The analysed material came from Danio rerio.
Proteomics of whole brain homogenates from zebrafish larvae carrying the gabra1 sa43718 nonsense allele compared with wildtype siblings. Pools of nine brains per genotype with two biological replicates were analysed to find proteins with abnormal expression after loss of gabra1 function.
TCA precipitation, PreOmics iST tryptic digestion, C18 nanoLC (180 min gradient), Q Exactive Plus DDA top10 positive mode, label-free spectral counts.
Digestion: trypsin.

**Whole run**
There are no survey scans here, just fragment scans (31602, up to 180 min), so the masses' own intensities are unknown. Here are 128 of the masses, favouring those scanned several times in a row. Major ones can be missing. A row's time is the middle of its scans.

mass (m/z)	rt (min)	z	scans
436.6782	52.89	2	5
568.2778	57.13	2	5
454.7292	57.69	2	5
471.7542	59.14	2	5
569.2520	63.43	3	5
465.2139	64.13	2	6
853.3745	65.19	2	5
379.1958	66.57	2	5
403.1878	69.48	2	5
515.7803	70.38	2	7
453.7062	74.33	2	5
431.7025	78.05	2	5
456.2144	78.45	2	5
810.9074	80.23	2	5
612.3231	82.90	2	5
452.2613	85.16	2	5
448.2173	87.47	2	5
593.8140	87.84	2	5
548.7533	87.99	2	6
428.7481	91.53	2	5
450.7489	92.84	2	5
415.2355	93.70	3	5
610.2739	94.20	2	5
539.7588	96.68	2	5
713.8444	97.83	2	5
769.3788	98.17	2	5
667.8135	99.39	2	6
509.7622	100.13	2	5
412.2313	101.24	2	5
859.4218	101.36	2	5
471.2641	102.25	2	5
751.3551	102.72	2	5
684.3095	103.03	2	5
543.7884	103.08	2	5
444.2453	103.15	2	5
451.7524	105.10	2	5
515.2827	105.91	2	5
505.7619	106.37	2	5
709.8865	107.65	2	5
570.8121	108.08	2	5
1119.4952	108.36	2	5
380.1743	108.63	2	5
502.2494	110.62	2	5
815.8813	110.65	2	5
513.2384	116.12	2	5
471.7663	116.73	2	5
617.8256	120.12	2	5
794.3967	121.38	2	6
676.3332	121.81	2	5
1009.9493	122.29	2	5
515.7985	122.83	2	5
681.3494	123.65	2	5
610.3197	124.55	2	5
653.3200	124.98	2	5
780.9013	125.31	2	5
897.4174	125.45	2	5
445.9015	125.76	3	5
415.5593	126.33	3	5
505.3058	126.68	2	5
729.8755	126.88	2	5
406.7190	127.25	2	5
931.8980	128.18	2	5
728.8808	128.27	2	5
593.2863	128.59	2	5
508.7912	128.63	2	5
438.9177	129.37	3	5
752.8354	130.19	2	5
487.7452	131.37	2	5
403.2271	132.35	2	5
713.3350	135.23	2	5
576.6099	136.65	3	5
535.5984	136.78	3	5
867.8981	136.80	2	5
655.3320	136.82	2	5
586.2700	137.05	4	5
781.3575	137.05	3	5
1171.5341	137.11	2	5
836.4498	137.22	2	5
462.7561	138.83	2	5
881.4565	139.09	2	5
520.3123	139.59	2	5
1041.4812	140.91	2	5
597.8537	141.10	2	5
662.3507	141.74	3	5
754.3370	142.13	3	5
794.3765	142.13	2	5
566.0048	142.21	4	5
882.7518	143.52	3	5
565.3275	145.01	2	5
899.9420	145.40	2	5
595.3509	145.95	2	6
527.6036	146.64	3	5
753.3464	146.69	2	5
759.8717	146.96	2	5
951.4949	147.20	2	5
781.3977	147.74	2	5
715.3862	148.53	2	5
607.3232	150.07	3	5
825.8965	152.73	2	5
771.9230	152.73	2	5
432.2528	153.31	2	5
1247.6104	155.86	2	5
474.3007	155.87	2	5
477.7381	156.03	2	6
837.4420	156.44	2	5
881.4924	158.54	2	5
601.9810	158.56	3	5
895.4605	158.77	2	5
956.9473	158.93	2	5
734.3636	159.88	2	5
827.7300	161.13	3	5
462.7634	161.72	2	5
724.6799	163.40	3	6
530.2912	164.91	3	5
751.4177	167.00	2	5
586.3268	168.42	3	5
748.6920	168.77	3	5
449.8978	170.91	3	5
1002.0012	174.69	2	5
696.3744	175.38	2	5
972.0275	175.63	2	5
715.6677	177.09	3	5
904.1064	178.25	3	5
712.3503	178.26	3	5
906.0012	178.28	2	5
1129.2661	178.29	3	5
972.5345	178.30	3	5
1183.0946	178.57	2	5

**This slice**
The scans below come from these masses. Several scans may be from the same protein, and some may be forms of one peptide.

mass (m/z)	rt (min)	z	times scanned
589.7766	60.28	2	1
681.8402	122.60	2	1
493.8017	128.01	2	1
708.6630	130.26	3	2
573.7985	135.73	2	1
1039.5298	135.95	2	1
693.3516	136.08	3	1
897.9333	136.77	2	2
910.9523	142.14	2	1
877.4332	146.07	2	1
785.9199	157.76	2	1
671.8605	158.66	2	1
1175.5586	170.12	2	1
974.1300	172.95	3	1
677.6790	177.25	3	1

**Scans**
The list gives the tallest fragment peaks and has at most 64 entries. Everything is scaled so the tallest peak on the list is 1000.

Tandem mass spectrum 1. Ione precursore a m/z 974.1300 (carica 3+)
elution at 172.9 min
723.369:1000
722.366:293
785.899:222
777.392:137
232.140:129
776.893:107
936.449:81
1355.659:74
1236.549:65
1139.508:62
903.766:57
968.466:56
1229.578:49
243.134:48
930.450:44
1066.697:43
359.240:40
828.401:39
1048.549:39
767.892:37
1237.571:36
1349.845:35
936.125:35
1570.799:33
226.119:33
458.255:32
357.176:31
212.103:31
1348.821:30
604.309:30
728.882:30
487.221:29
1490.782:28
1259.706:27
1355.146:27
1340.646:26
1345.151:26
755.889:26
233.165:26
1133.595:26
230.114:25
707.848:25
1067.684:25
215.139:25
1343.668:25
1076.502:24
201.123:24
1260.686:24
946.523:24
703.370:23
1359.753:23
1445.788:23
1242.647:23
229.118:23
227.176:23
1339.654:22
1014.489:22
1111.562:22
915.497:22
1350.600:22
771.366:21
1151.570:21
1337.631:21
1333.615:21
Assigned peaks:
- y2 +GR, 232.140
- y8, 915.497
- y8++, 458.255
- y14, 1570.799
- y14++, 785.899
- y24++, 1355.146
- y24+++, 903.766
- y25+++ +P, 936.125
- b2 +NP, 212.103
- b12, 1350.600
- b24++, 1345.151
- y14-H2O++, 776.893
- y14-NH3++, 777.392
- precursor-NH3+++, 968.466
Match: NPPGFAFVEFEDPRDATDAVRELDGR (0.60)

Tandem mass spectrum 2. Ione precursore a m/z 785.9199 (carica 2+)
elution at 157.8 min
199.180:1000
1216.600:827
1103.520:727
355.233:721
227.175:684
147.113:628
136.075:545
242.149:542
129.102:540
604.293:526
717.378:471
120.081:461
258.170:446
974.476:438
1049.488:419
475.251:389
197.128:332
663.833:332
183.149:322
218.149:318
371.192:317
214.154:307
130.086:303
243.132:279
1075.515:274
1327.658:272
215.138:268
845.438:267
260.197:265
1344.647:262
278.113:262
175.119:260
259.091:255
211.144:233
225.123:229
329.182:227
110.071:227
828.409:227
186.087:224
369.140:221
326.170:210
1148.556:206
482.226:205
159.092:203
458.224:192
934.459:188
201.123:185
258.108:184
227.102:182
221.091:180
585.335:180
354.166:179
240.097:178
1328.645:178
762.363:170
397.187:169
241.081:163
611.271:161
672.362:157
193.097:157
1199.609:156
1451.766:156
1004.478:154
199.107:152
Assigned peaks:
- y1 +K, 147.113
- y2 +A, 218.149
- y4 +QE, 475.251
- y5 +E, 604.293
- y6 +L, 717.378
- y7 +Q, 845.438
- y8 +E, 974.476
- y9 +E, 1103.520
- y10 +L, 1216.600
- b2 +IL, 227.175
- b3 +Q, 355.233
- y1-H2O, 129.102
- y1-NH3, 130.086
- y2-NH3, 201.123
- y3-H2O, 329.182
- y4-NH3, 458.224
- y7-NH3, 828.409
- y11-H2O++, 663.833
- a2, 199.180
- int(LQ-CO), 214.154
- int(LE-CO), 215.138
- int(LE-H2O), 225.123
- int(EQ-H2O), 240.097
- int(EE-H2O), 241.081
- int(LQ), 242.149
- int(LE), 243.132
- int(EQ), 258.108
- int(EE), 259.091
- int(QLE), 371.192
Match: ILQLEEQLEQEAK (0.99)

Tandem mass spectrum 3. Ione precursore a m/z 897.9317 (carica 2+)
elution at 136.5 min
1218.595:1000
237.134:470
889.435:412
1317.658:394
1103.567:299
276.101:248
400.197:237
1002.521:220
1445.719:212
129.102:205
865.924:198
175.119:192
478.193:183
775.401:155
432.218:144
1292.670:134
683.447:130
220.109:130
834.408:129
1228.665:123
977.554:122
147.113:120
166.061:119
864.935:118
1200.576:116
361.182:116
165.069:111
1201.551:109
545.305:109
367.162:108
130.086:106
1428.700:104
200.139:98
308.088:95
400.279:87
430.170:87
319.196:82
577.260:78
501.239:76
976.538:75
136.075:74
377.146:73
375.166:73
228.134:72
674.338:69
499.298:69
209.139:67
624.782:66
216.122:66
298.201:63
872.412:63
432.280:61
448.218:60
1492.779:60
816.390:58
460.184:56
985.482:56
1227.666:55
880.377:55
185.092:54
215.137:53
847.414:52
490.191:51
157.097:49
Assigned peaks:
- y1 +R, 175.119
- y3 +GE, 361.182
- y4 +A, 432.218
- y5 +L, 545.305
- y6 +E, 674.338
- y7 +T, 775.401
- y8 +N, 889.435
- y9 +L, 1002.521
- y10 +T, 1103.567
- y11 +D, 1218.595
- y12 +V, 1317.658
- y13 +Q, 1445.719
- y15++ +TM(ox), 847.414
- b4, 478.193
- b5 +V, 577.260
- y8-NH3, 872.412
- y9-NH3, 985.482
- y11-H2O, 1200.576
- y11-NH3, 1201.551
- y13-NH3, 1428.700
- b2-H2O, 185.092
- b4-H2O, 460.184
- precursor-CH4SO++, 865.924
- int(QV-CO), 200.139
- int(TL), 215.137
- int(QV), 228.134
- int(M(ox)Q), 276.101
- int(M(ox)QV), 375.166
- int(TM(ox)Q), 377.146
Match: TTM(ox)QVDTLNTELAGER (0.99)

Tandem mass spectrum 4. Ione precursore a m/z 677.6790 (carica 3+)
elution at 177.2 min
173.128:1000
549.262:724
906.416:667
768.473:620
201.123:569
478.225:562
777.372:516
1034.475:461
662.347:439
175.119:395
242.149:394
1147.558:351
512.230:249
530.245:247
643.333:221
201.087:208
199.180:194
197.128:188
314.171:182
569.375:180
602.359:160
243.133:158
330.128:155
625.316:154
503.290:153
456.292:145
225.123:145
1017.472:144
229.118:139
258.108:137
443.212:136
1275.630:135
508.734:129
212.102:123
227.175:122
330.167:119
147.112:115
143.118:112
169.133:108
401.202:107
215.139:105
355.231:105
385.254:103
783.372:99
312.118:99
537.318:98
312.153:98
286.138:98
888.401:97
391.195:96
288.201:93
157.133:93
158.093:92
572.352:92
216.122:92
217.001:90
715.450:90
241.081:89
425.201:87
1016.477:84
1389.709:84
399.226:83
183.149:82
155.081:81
Assigned peaks:
- y1 +R, 175.119
- y3 +SE, 391.195
- y4 +S, 478.225
- y5 +A, 549.262
- y6 +L, 662.347
- y7 +D, 777.372
- y8 +E, 906.416
- y9 +Q, 1034.475
- y10 +L, 1147.558
- b2 +SL, 201.123
- b3 +E, 330.167
- b4 +A, 401.202
- b5 +E, 530.245
- b6 +I, 643.333
- y1-NH3, 158.093
- y8-H2O, 888.401
- y9-H2O++, 508.734
- b3-H2O, 312.153
- b5-H2O, 512.230
- b6-H2O, 625.316
- a2, 173.128
- int(IL-CO), 199.180
- int(EA), 201.087
- int(LE-CO), 215.139
- int(LE-H2O), 225.123
- int(IL), 227.175
- int(DL), 229.118
- int(LQ), 242.149
- int(LE), 243.133
- int(QE), 258.108
- int(EAE-H2O), 312.118
- int(LEA), 314.171
- int(EAE), 330.128
- int(ILQ), 355.231
- int(LEAE), 443.212
Match: SLEAEILQLQEDLASSER (0.99)
Probably mixed in: AVDLVLNNAQLIPVLGNLR [z=3] - b3 286.138, y2 288.201, b4 399.226, y5 572.352, y7 768.473

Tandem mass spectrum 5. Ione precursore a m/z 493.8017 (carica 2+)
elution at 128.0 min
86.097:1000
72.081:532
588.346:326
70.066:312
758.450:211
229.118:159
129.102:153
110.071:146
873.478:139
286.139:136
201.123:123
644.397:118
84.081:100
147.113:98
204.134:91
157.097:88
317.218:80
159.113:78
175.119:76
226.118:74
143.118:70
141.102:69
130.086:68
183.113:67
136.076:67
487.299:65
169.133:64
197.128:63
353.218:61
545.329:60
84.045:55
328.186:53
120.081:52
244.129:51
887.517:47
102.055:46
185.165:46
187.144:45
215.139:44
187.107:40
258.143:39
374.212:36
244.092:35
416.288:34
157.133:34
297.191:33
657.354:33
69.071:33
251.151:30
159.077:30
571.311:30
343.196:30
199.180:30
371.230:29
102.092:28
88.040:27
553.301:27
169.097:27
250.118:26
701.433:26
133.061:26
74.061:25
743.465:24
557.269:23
Assigned peaks:
- y1 +K, 147.113
- y2 +G, 204.134
- y3 +I, 317.218
- y4 +V, 416.288
- y5 +E, 545.329
- y6 +V, 644.397
- y7 +V, 743.465
- y9 +GS, 887.517
- b2 +VG, 157.097
- b3 +S, 244.129
- b4 +V, 343.196
- b6 +VE, 571.311
- y1-NH3, 130.086
- y2-NH3, 187.107
- b3-H2O, 226.118
- b6-H2O, 553.301
- a2, 129.102
- int(VE-CO), 201.123
- int(VE), 229.118
- int(VVE), 328.186
- immonium V, 72.081
- immonium E-H2O, 84.045
- immonium K-NH3, 84.081
- immonium L/I, 86.097
- immonium E, 102.055
Match: VGSVVEVIGK (0.90)

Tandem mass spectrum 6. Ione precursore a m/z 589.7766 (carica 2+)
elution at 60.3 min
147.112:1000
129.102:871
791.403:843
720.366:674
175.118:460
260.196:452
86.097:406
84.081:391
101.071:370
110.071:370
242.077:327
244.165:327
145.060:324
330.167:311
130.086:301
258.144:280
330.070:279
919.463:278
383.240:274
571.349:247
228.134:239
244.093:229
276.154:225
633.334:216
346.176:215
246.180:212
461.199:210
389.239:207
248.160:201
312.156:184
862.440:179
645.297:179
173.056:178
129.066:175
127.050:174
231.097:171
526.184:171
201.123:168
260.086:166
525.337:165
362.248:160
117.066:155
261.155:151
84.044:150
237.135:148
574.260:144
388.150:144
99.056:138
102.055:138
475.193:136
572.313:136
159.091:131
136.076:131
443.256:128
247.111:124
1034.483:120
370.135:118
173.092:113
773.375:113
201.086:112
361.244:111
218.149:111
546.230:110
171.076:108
Assigned peaks:
- y1 +K, 147.112
- y2 +V, 246.180
- y3 +H, 383.240
- y5 +SY, 633.334
- y6 +S, 720.366
- y7 +A, 791.403
- y8 +A, 862.440
- y9 +G, 919.463
- y10 +D, 1034.483
- b2 +GS, 145.060
- b3 +D, 260.086
- b5 +GA, 388.150
- y1-H2O, 129.102
- y1-NH3, 130.086
- b2-H2O, 127.050
- b3-H2O, 242.077
- b5-H2O, 370.135
- a2, 117.066
- int(DGA), 244.093
- int(SSYH), 475.193
- immonium K-NH3, 84.081
- immonium H, 110.071
- immonium Y, 136.076
Match: GSDGAASSYHVK (0.99)

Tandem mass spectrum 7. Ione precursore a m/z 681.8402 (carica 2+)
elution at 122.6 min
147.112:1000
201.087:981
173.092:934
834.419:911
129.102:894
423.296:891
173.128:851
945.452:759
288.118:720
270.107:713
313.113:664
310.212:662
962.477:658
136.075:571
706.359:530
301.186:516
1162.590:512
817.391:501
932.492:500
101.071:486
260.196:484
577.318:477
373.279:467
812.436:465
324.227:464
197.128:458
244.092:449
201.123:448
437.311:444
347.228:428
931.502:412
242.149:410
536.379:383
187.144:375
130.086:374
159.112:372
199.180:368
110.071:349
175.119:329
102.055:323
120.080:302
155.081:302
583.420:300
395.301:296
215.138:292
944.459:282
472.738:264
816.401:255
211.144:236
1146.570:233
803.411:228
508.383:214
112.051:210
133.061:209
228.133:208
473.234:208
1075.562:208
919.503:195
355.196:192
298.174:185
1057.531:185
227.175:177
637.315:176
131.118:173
Assigned peaks:
- y1 +K, 147.112
- y2 +L, 260.196
- y3 +S, 347.228
- y5 +TE, 577.318
- y6 +E, 706.359
- y7 +Q, 834.419
- y8 +Q, 962.477
- y9 +L, 1075.562
- y10 +S, 1162.590
- b2 +AE, 201.087
- b3 +S, 288.118
- y1-H2O, 129.102
- y1-NH3, 130.086
- y7-H2O, 816.401
- y7-NH3, 817.391
- y8-H2O, 944.459
- y8-NH3, 945.452
- y8-H2O++, 472.738
- y11-H2O++, 637.315
- b3-H2O, 270.107
- a2, 173.092
- int(SL-CO), 173.128
- int(SL), 201.123
- int(LQ), 242.149
- immonium Q, 101.071
- immonium E, 102.055
Match: AESLQQETESLK (0.99)

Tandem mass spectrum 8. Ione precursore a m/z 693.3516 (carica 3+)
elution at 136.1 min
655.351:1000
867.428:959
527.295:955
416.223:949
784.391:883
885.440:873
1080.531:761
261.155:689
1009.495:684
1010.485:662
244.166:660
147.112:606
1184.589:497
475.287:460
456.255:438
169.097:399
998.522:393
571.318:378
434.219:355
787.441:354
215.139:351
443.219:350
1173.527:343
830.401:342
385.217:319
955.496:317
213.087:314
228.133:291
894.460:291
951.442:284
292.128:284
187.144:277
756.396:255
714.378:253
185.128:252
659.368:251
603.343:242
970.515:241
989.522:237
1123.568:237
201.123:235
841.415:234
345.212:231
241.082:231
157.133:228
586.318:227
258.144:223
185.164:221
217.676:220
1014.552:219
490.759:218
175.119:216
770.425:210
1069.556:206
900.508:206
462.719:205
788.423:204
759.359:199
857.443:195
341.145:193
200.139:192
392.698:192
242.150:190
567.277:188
Assigned peaks:
- y1 +K, 147.112
- y2 +N, 261.155
- y4 +TI, 475.287
- y5 +Q, 603.343
- y7 +YQ, 894.460
- y8 +D, 1009.495
- y9 +A, 1080.531
- b3 +RVE, 385.217
- b4 +A, 456.255
- b5 +A, 527.295
- b6 +Q, 655.351
- b7 +E, 784.391
- b7++, 392.698
- b8 +T, 885.440
- b8++, 443.219
- b9 +L, 998.522
- b10 +A, 1069.556
- b11 +D, 1184.589
- y5-NH3, 586.318
- y6-NH3, 714.378
- b8-H2O, 867.428
- b8-H2O++, 434.219
- b9-H2O++, 490.759
- a7, 756.396
- a8, 857.443
- int(LA-CO), 157.133
- int(LA), 185.128
- int(TL-CO), 187.144
- int(IN-CO), 200.139
- int(TL), 215.139
- int(IN), 228.133
- int(YQ), 292.128
Match: RVEAAQETLADYQQTINK (0.90)
Probably mixed in: APPPKEDESLNIQNSLTPK [z=3] - b2 169.097, y2 244.166, y3 345.212, y6 659.368, y8 900.508, b9 951.442, y9 1014.552

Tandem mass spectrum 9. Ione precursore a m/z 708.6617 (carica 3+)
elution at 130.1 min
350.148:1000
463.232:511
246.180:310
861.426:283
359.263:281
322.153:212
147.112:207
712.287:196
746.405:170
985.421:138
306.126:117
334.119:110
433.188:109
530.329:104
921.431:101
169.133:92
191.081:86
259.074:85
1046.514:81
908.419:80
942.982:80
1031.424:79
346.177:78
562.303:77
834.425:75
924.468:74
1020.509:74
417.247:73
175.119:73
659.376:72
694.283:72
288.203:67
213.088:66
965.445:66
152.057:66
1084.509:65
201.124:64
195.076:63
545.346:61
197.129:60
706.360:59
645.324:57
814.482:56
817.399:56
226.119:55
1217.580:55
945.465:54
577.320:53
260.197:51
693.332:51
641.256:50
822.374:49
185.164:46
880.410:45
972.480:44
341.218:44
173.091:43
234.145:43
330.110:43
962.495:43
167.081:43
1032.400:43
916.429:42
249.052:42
Against scan 7, the neutral mass is about 761.30 Da heavier. Recurring here: that scan's y1, y2, y5, y6, y7 and y8.
Assigned peaks:
- y1 +K, 147.112
- y2 +L, 260.197
- y5 +TES, 577.320
- y6 +E, 706.360
- y7 +Q, 834.425
- y8 +Q, 962.495
- y16++, 924.468
- y7-NH3, 817.399
- y8-NH3, 945.465
- y15-NH3++, 880.410
- b2-CH4SO, 213.088
- b2-H2O, 259.074
- b3-H2O, 330.110
- b9-CH4SO, 985.421
- b9-H2O, 1031.424
- b9-NH3, 1032.400
Match: EM(ox)AEERAESLQQETESLK (0.90)

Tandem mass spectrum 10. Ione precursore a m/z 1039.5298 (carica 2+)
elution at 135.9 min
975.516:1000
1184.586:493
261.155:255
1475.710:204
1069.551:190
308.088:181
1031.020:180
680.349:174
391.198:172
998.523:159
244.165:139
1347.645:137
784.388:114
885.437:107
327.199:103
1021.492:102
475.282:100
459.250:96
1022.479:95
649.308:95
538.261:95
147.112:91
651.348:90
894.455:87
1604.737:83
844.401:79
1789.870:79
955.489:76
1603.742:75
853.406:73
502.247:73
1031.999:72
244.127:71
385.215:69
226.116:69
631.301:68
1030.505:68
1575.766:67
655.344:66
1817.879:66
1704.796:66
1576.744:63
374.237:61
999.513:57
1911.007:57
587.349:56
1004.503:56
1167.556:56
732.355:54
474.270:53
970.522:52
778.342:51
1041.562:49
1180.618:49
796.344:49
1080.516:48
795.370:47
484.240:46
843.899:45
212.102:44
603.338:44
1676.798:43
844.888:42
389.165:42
Same neutral mass as scan 8, in a different charge state and at about the same time. The peaks in common include scan 8's b10, b11, y1, y2, y4, y5, y7 and y9.
Assigned peaks:
- y1 +K, 147.112
- y2 +N, 261.155
- y3 +I, 374.237
- y4 +T, 475.282
- y5 +Q, 603.338
- y7 +YQ, 894.455
- y9 +AD, 1080.516
- b3 +RVE, 385.215
- b6 +AAQ, 655.344
- b7 +E, 784.388
- b8 +T, 885.437
- b9 +L, 998.523
- b10 +A, 1069.551
- b11 +D, 1184.586
- b12 +Y, 1347.645
- b13 +Q, 1475.710
- b14 +Q, 1603.742
- b15 +T, 1704.796
- b16 +I, 1817.879
- y2-NH3, 244.127
- y15-NH3, 1676.798
- b11-NH3, 1167.556
- b15-H2O++, 843.899
- b15-NH3++, 844.401
- a9, 970.522
- a10, 1041.562
- a14, 1575.766
- precursor-H2O++, 1030.505
- precursor-NH3++, 1031.020
- b14 M+1, 1604.737
Match: RVEAAQETLADYQQTINK (0.99)

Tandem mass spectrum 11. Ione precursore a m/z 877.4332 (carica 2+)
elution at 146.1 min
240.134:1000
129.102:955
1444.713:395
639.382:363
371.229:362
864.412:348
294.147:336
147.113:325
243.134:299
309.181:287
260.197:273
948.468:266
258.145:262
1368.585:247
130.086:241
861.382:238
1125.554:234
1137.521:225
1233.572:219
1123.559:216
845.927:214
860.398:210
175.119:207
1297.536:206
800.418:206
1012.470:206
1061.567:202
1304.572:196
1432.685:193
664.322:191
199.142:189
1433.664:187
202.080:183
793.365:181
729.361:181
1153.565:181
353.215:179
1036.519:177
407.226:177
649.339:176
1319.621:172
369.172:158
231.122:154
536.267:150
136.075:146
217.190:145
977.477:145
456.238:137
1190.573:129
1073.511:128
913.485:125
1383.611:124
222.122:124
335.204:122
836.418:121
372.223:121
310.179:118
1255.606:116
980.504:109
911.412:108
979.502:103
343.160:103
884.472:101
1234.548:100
Assigned peaks:
- y1 +K, 147.113
- y2 +L, 260.197
- y7, 911.412
- y8 +T, 1012.470
- y9 +L, 1125.554
- b2 +EK, 258.145
- b3 +L, 371.229
- y1-H2O, 129.102
- y1-NH3, 130.086
- y8-CH4SO, 948.468
- b2-H2O, 240.134
- b3-H2O, 353.215
Match: EKLEELTM(ox)DM(ox)EILK (0.99)

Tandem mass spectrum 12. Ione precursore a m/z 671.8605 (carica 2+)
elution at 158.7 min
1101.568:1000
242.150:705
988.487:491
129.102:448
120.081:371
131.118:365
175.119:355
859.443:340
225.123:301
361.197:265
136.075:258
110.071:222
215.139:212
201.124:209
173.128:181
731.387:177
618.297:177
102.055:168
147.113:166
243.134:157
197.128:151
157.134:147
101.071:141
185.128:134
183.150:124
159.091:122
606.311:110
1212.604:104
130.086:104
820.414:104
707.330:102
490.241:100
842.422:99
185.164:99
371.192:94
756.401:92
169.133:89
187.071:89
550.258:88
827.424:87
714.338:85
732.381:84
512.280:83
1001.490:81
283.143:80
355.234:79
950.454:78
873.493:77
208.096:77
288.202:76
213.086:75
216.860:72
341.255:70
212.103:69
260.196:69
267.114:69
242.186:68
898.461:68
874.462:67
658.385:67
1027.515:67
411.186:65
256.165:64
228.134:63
Assigned peaks:
- y1 +R, 175.119
- y2 +W, 361.197
- y3 +E, 490.241
- y4 +Q, 618.297
- y5 +L, 731.387
- y6 +Q, 859.443
- y7 +E, 988.487
- y8 +L, 1101.568
- b2 +IQ, 242.150
- b3 +L, 355.234
- y6-NH3, 842.422
- y9-NH3, 1212.604
- y9-H2O++, 606.311
- b2-NH3, 225.123
- int(LE-CO), 215.139
- int(LE), 243.134
- int(QLE), 371.192
- immonium Q, 101.071
- immonium E, 102.055
- immonium W, 159.091
Match: IQLEQLQEWR (0.99)

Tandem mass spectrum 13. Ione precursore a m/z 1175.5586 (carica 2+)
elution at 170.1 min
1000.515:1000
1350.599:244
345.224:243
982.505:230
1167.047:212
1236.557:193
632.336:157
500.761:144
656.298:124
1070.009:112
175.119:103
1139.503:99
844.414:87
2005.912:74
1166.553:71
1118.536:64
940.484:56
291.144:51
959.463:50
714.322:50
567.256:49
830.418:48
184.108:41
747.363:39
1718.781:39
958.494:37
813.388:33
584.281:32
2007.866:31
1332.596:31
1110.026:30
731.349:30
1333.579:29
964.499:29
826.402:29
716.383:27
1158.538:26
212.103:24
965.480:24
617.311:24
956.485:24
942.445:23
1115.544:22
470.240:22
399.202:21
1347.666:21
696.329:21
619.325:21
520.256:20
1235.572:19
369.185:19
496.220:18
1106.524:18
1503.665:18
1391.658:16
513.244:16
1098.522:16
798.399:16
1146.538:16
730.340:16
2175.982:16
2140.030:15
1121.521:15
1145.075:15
Assigned peaks:
- y1 +R, 175.119
- y3 +AV, 345.224
- y6 +ATD, 632.336
- y7 +D, 747.363
- y9 +PR, 1000.515
- y10 +D, 1115.544
- y12 +FE, 1391.658
- y12++, 696.329
- y19++, 1070.009
- y20++ +P, 1118.536
- b2 +NP, 212.103
- b5 +PGF, 513.244
- b6 +A, 584.281
- b7 +F, 731.349
- b8 +V, 830.418
- b9 +E, 959.463
- b10 +F, 1106.524
- b11 +E, 1235.572
- b12 +D, 1350.599
- b15 +PRD, 1718.781
- b20, 2175.982
- y7-NH3, 730.340
- y9-H2O, 982.505
- y10-NH3, 1098.522
- y13-NH3, 1503.665
- y20-NH3++, 1110.026
- b3-H2O, 291.144
- b5-NH3, 496.220
- b6-NH3, 567.256
- b7-NH3, 714.322
- b8-NH3, 813.388
- b12-H2O, 1332.596
- b12-NH3, 1333.579
- a2, 184.108
- precursor-H2O++, 1166.553
- precursor-NH3++, 1167.047
- int(DPR), 369.185
- int(PPGF), 399.202
- int(PPGFA), 470.240
- int(PGFAF), 520.256
- int(PPGFAF), 617.311
- int(PGFAFV), 619.325
- int(PRDATD), 656.298
Match: NPPGFAFVEFEDPRDATDAVR (0.99)

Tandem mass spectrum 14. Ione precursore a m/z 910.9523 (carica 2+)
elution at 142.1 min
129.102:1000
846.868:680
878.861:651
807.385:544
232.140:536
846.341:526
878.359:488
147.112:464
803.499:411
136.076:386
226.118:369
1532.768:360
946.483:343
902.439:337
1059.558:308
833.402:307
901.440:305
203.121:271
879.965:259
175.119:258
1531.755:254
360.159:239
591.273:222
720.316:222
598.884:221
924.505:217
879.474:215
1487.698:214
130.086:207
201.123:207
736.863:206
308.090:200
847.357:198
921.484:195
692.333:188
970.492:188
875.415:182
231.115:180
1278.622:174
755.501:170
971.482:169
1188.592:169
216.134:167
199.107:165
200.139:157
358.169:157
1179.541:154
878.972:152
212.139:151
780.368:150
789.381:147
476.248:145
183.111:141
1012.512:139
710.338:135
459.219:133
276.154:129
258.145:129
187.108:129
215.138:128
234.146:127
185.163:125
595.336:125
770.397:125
Assigned peaks:
- y1 +K, 147.112
- y2 +S, 234.146
- y4 +QN, 476.248
- y5 +D, 591.273
- y6 +E, 720.316
- y7 +L, 833.402
- y8 +L, 946.483
- y9 +L, 1059.558
- b7, 875.415
- y1-H2O, 129.102
- y1-NH3, 130.086
- y2-H2O, 216.134
- y4-NH3, 459.219
- b2-CH4SO, 212.139
- b8-CH4SO, 924.505
- b8-H2O, 970.492
- b8-NH3, 971.482
- precursor-NH3++, 902.439
Match: KM(ox)EEDILLLEDQNSK (0.99)

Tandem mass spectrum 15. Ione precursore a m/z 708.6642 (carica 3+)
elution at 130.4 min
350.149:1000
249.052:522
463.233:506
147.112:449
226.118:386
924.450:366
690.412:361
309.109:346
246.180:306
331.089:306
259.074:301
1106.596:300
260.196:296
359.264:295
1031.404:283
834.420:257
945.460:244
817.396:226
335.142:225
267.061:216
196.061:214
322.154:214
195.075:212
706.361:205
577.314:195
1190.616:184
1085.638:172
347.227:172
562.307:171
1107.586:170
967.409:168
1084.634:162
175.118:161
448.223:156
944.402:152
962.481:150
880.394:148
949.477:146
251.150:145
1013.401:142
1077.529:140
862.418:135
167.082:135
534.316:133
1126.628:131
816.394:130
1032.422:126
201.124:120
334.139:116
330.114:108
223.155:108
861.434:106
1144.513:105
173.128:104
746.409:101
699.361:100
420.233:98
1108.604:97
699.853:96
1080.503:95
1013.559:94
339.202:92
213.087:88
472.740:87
Same precursor as scan 9 and at about the same time. The peaks in common include that scan's y1, y2, y5, y6, y7, y8 and y16++.
Assigned peaks:
- y1 +K, 147.112
- y2 +L, 260.196
- y3 +S, 347.227
- y5 +TE, 577.314
- y6 +E, 706.361
- y7 +Q, 834.420
- y8 +Q, 962.481
- y16++, 924.450
- y7-NH3, 817.396
- y8-NH3, 945.460
- y8-H2O++, 472.740
- b2-CH4SO, 213.087
- b2-H2O, 259.074
- b3-H2O, 330.114
- b9-H2O, 1031.404
Match: EM(ox)AEERAESLQQETESLK (0.90)

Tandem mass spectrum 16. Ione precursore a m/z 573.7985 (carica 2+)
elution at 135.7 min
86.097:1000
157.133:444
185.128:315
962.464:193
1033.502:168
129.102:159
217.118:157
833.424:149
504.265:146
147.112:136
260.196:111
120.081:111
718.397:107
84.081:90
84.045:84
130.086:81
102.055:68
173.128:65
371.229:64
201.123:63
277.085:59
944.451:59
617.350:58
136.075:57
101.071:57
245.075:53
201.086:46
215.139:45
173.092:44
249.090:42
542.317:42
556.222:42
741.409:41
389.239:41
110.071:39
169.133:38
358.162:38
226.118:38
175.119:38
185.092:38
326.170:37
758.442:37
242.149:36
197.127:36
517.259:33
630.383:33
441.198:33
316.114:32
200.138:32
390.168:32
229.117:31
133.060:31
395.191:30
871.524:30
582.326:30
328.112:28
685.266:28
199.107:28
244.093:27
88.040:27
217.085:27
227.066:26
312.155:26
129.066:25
Assigned peaks:
- y1 +K, 147.112
- y2 +L, 260.196
- y3 +E, 389.239
- y4 +D, 504.265
- y5 +I, 617.350
- y6 +T, 718.397
- y7 +D, 833.424
- y8 +E, 962.464
- y9 +A, 1033.502
- y9++, 517.259
- b2 +LA, 185.128
- y1-H2O, 129.102
- y1-NH3, 130.086
- y3-H2O, 371.229
- y8-H2O, 944.451
- a2, 157.133
- int(AE-CO), 173.092
- int(TI-H2O), 197.127
- int(AE), 201.086
- int(ID-CO), 201.123
- int(TI), 215.139
- int(ED-H2O), 227.066
- int(ID), 229.117
- int(ED), 245.075
- int(AED), 316.114
- int(IDE), 358.162
- immonium E-H2O, 84.045
- immonium K-NH3, 84.081
- immonium L/I, 86.097
- immonium D, 88.040
- immonium E, 102.055
Match: LAEDTIDELK (0.99)

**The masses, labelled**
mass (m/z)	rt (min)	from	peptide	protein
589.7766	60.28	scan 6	GSDGAASSYHVK	dctn1a
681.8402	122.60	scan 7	AESLQQETESLK	dctn1a
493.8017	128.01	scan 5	VGSVVEVIGK	dctn1a
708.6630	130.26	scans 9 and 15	EM(ox)AEERAESLQQETESLK	dctn1a
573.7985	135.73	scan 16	LAEDTIDELK	dctn1a
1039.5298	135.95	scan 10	RVEAAQETLADYQQTINK	dctn1a
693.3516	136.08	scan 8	RVEAAQETLADYQQTINK	dctn1a
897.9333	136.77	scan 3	TTM(ox)QVDTLNTELAGER	myh10
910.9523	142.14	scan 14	KM(ox)EEDILLLEDQNSK	myh10
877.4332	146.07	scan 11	EKLEELTM(ox)DM(ox)EILK	dctn1a
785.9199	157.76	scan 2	ILQLEEQLEQEAK	myh10
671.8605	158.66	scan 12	IQLEQLQEWR	dctn1a
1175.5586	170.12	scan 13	NPPGFAFVEFEDPRDATDAVR	srsf3a
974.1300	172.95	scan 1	NPPGFAFVEFEDPRDATDAVRELDGR (uncertain)	srsf3a, if the peptide is right
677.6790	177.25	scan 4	SLEAEILQLQEDLASSER	myh10

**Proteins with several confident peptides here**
- Scans 2, 3, 4 and 14: 4 peptides of Myosin-10 isoform X1 (myh10, A0A8M3BA62). These scans cover residues 1023-1037, 1725-1742, 1803-1818 and 1864-1876 of its 2014 residues.
- Scans 5, 6, 7, 8, 9, 10, 11, 12, 15 and 16: 8 peptides of Dynactin subunit 1a isoform X1 (dctn1a, A0AC58FY45). These scans cover residues 12-21, 234-243, 293-324, 331-342, 399-408 and 483-500 of its 1250 residues.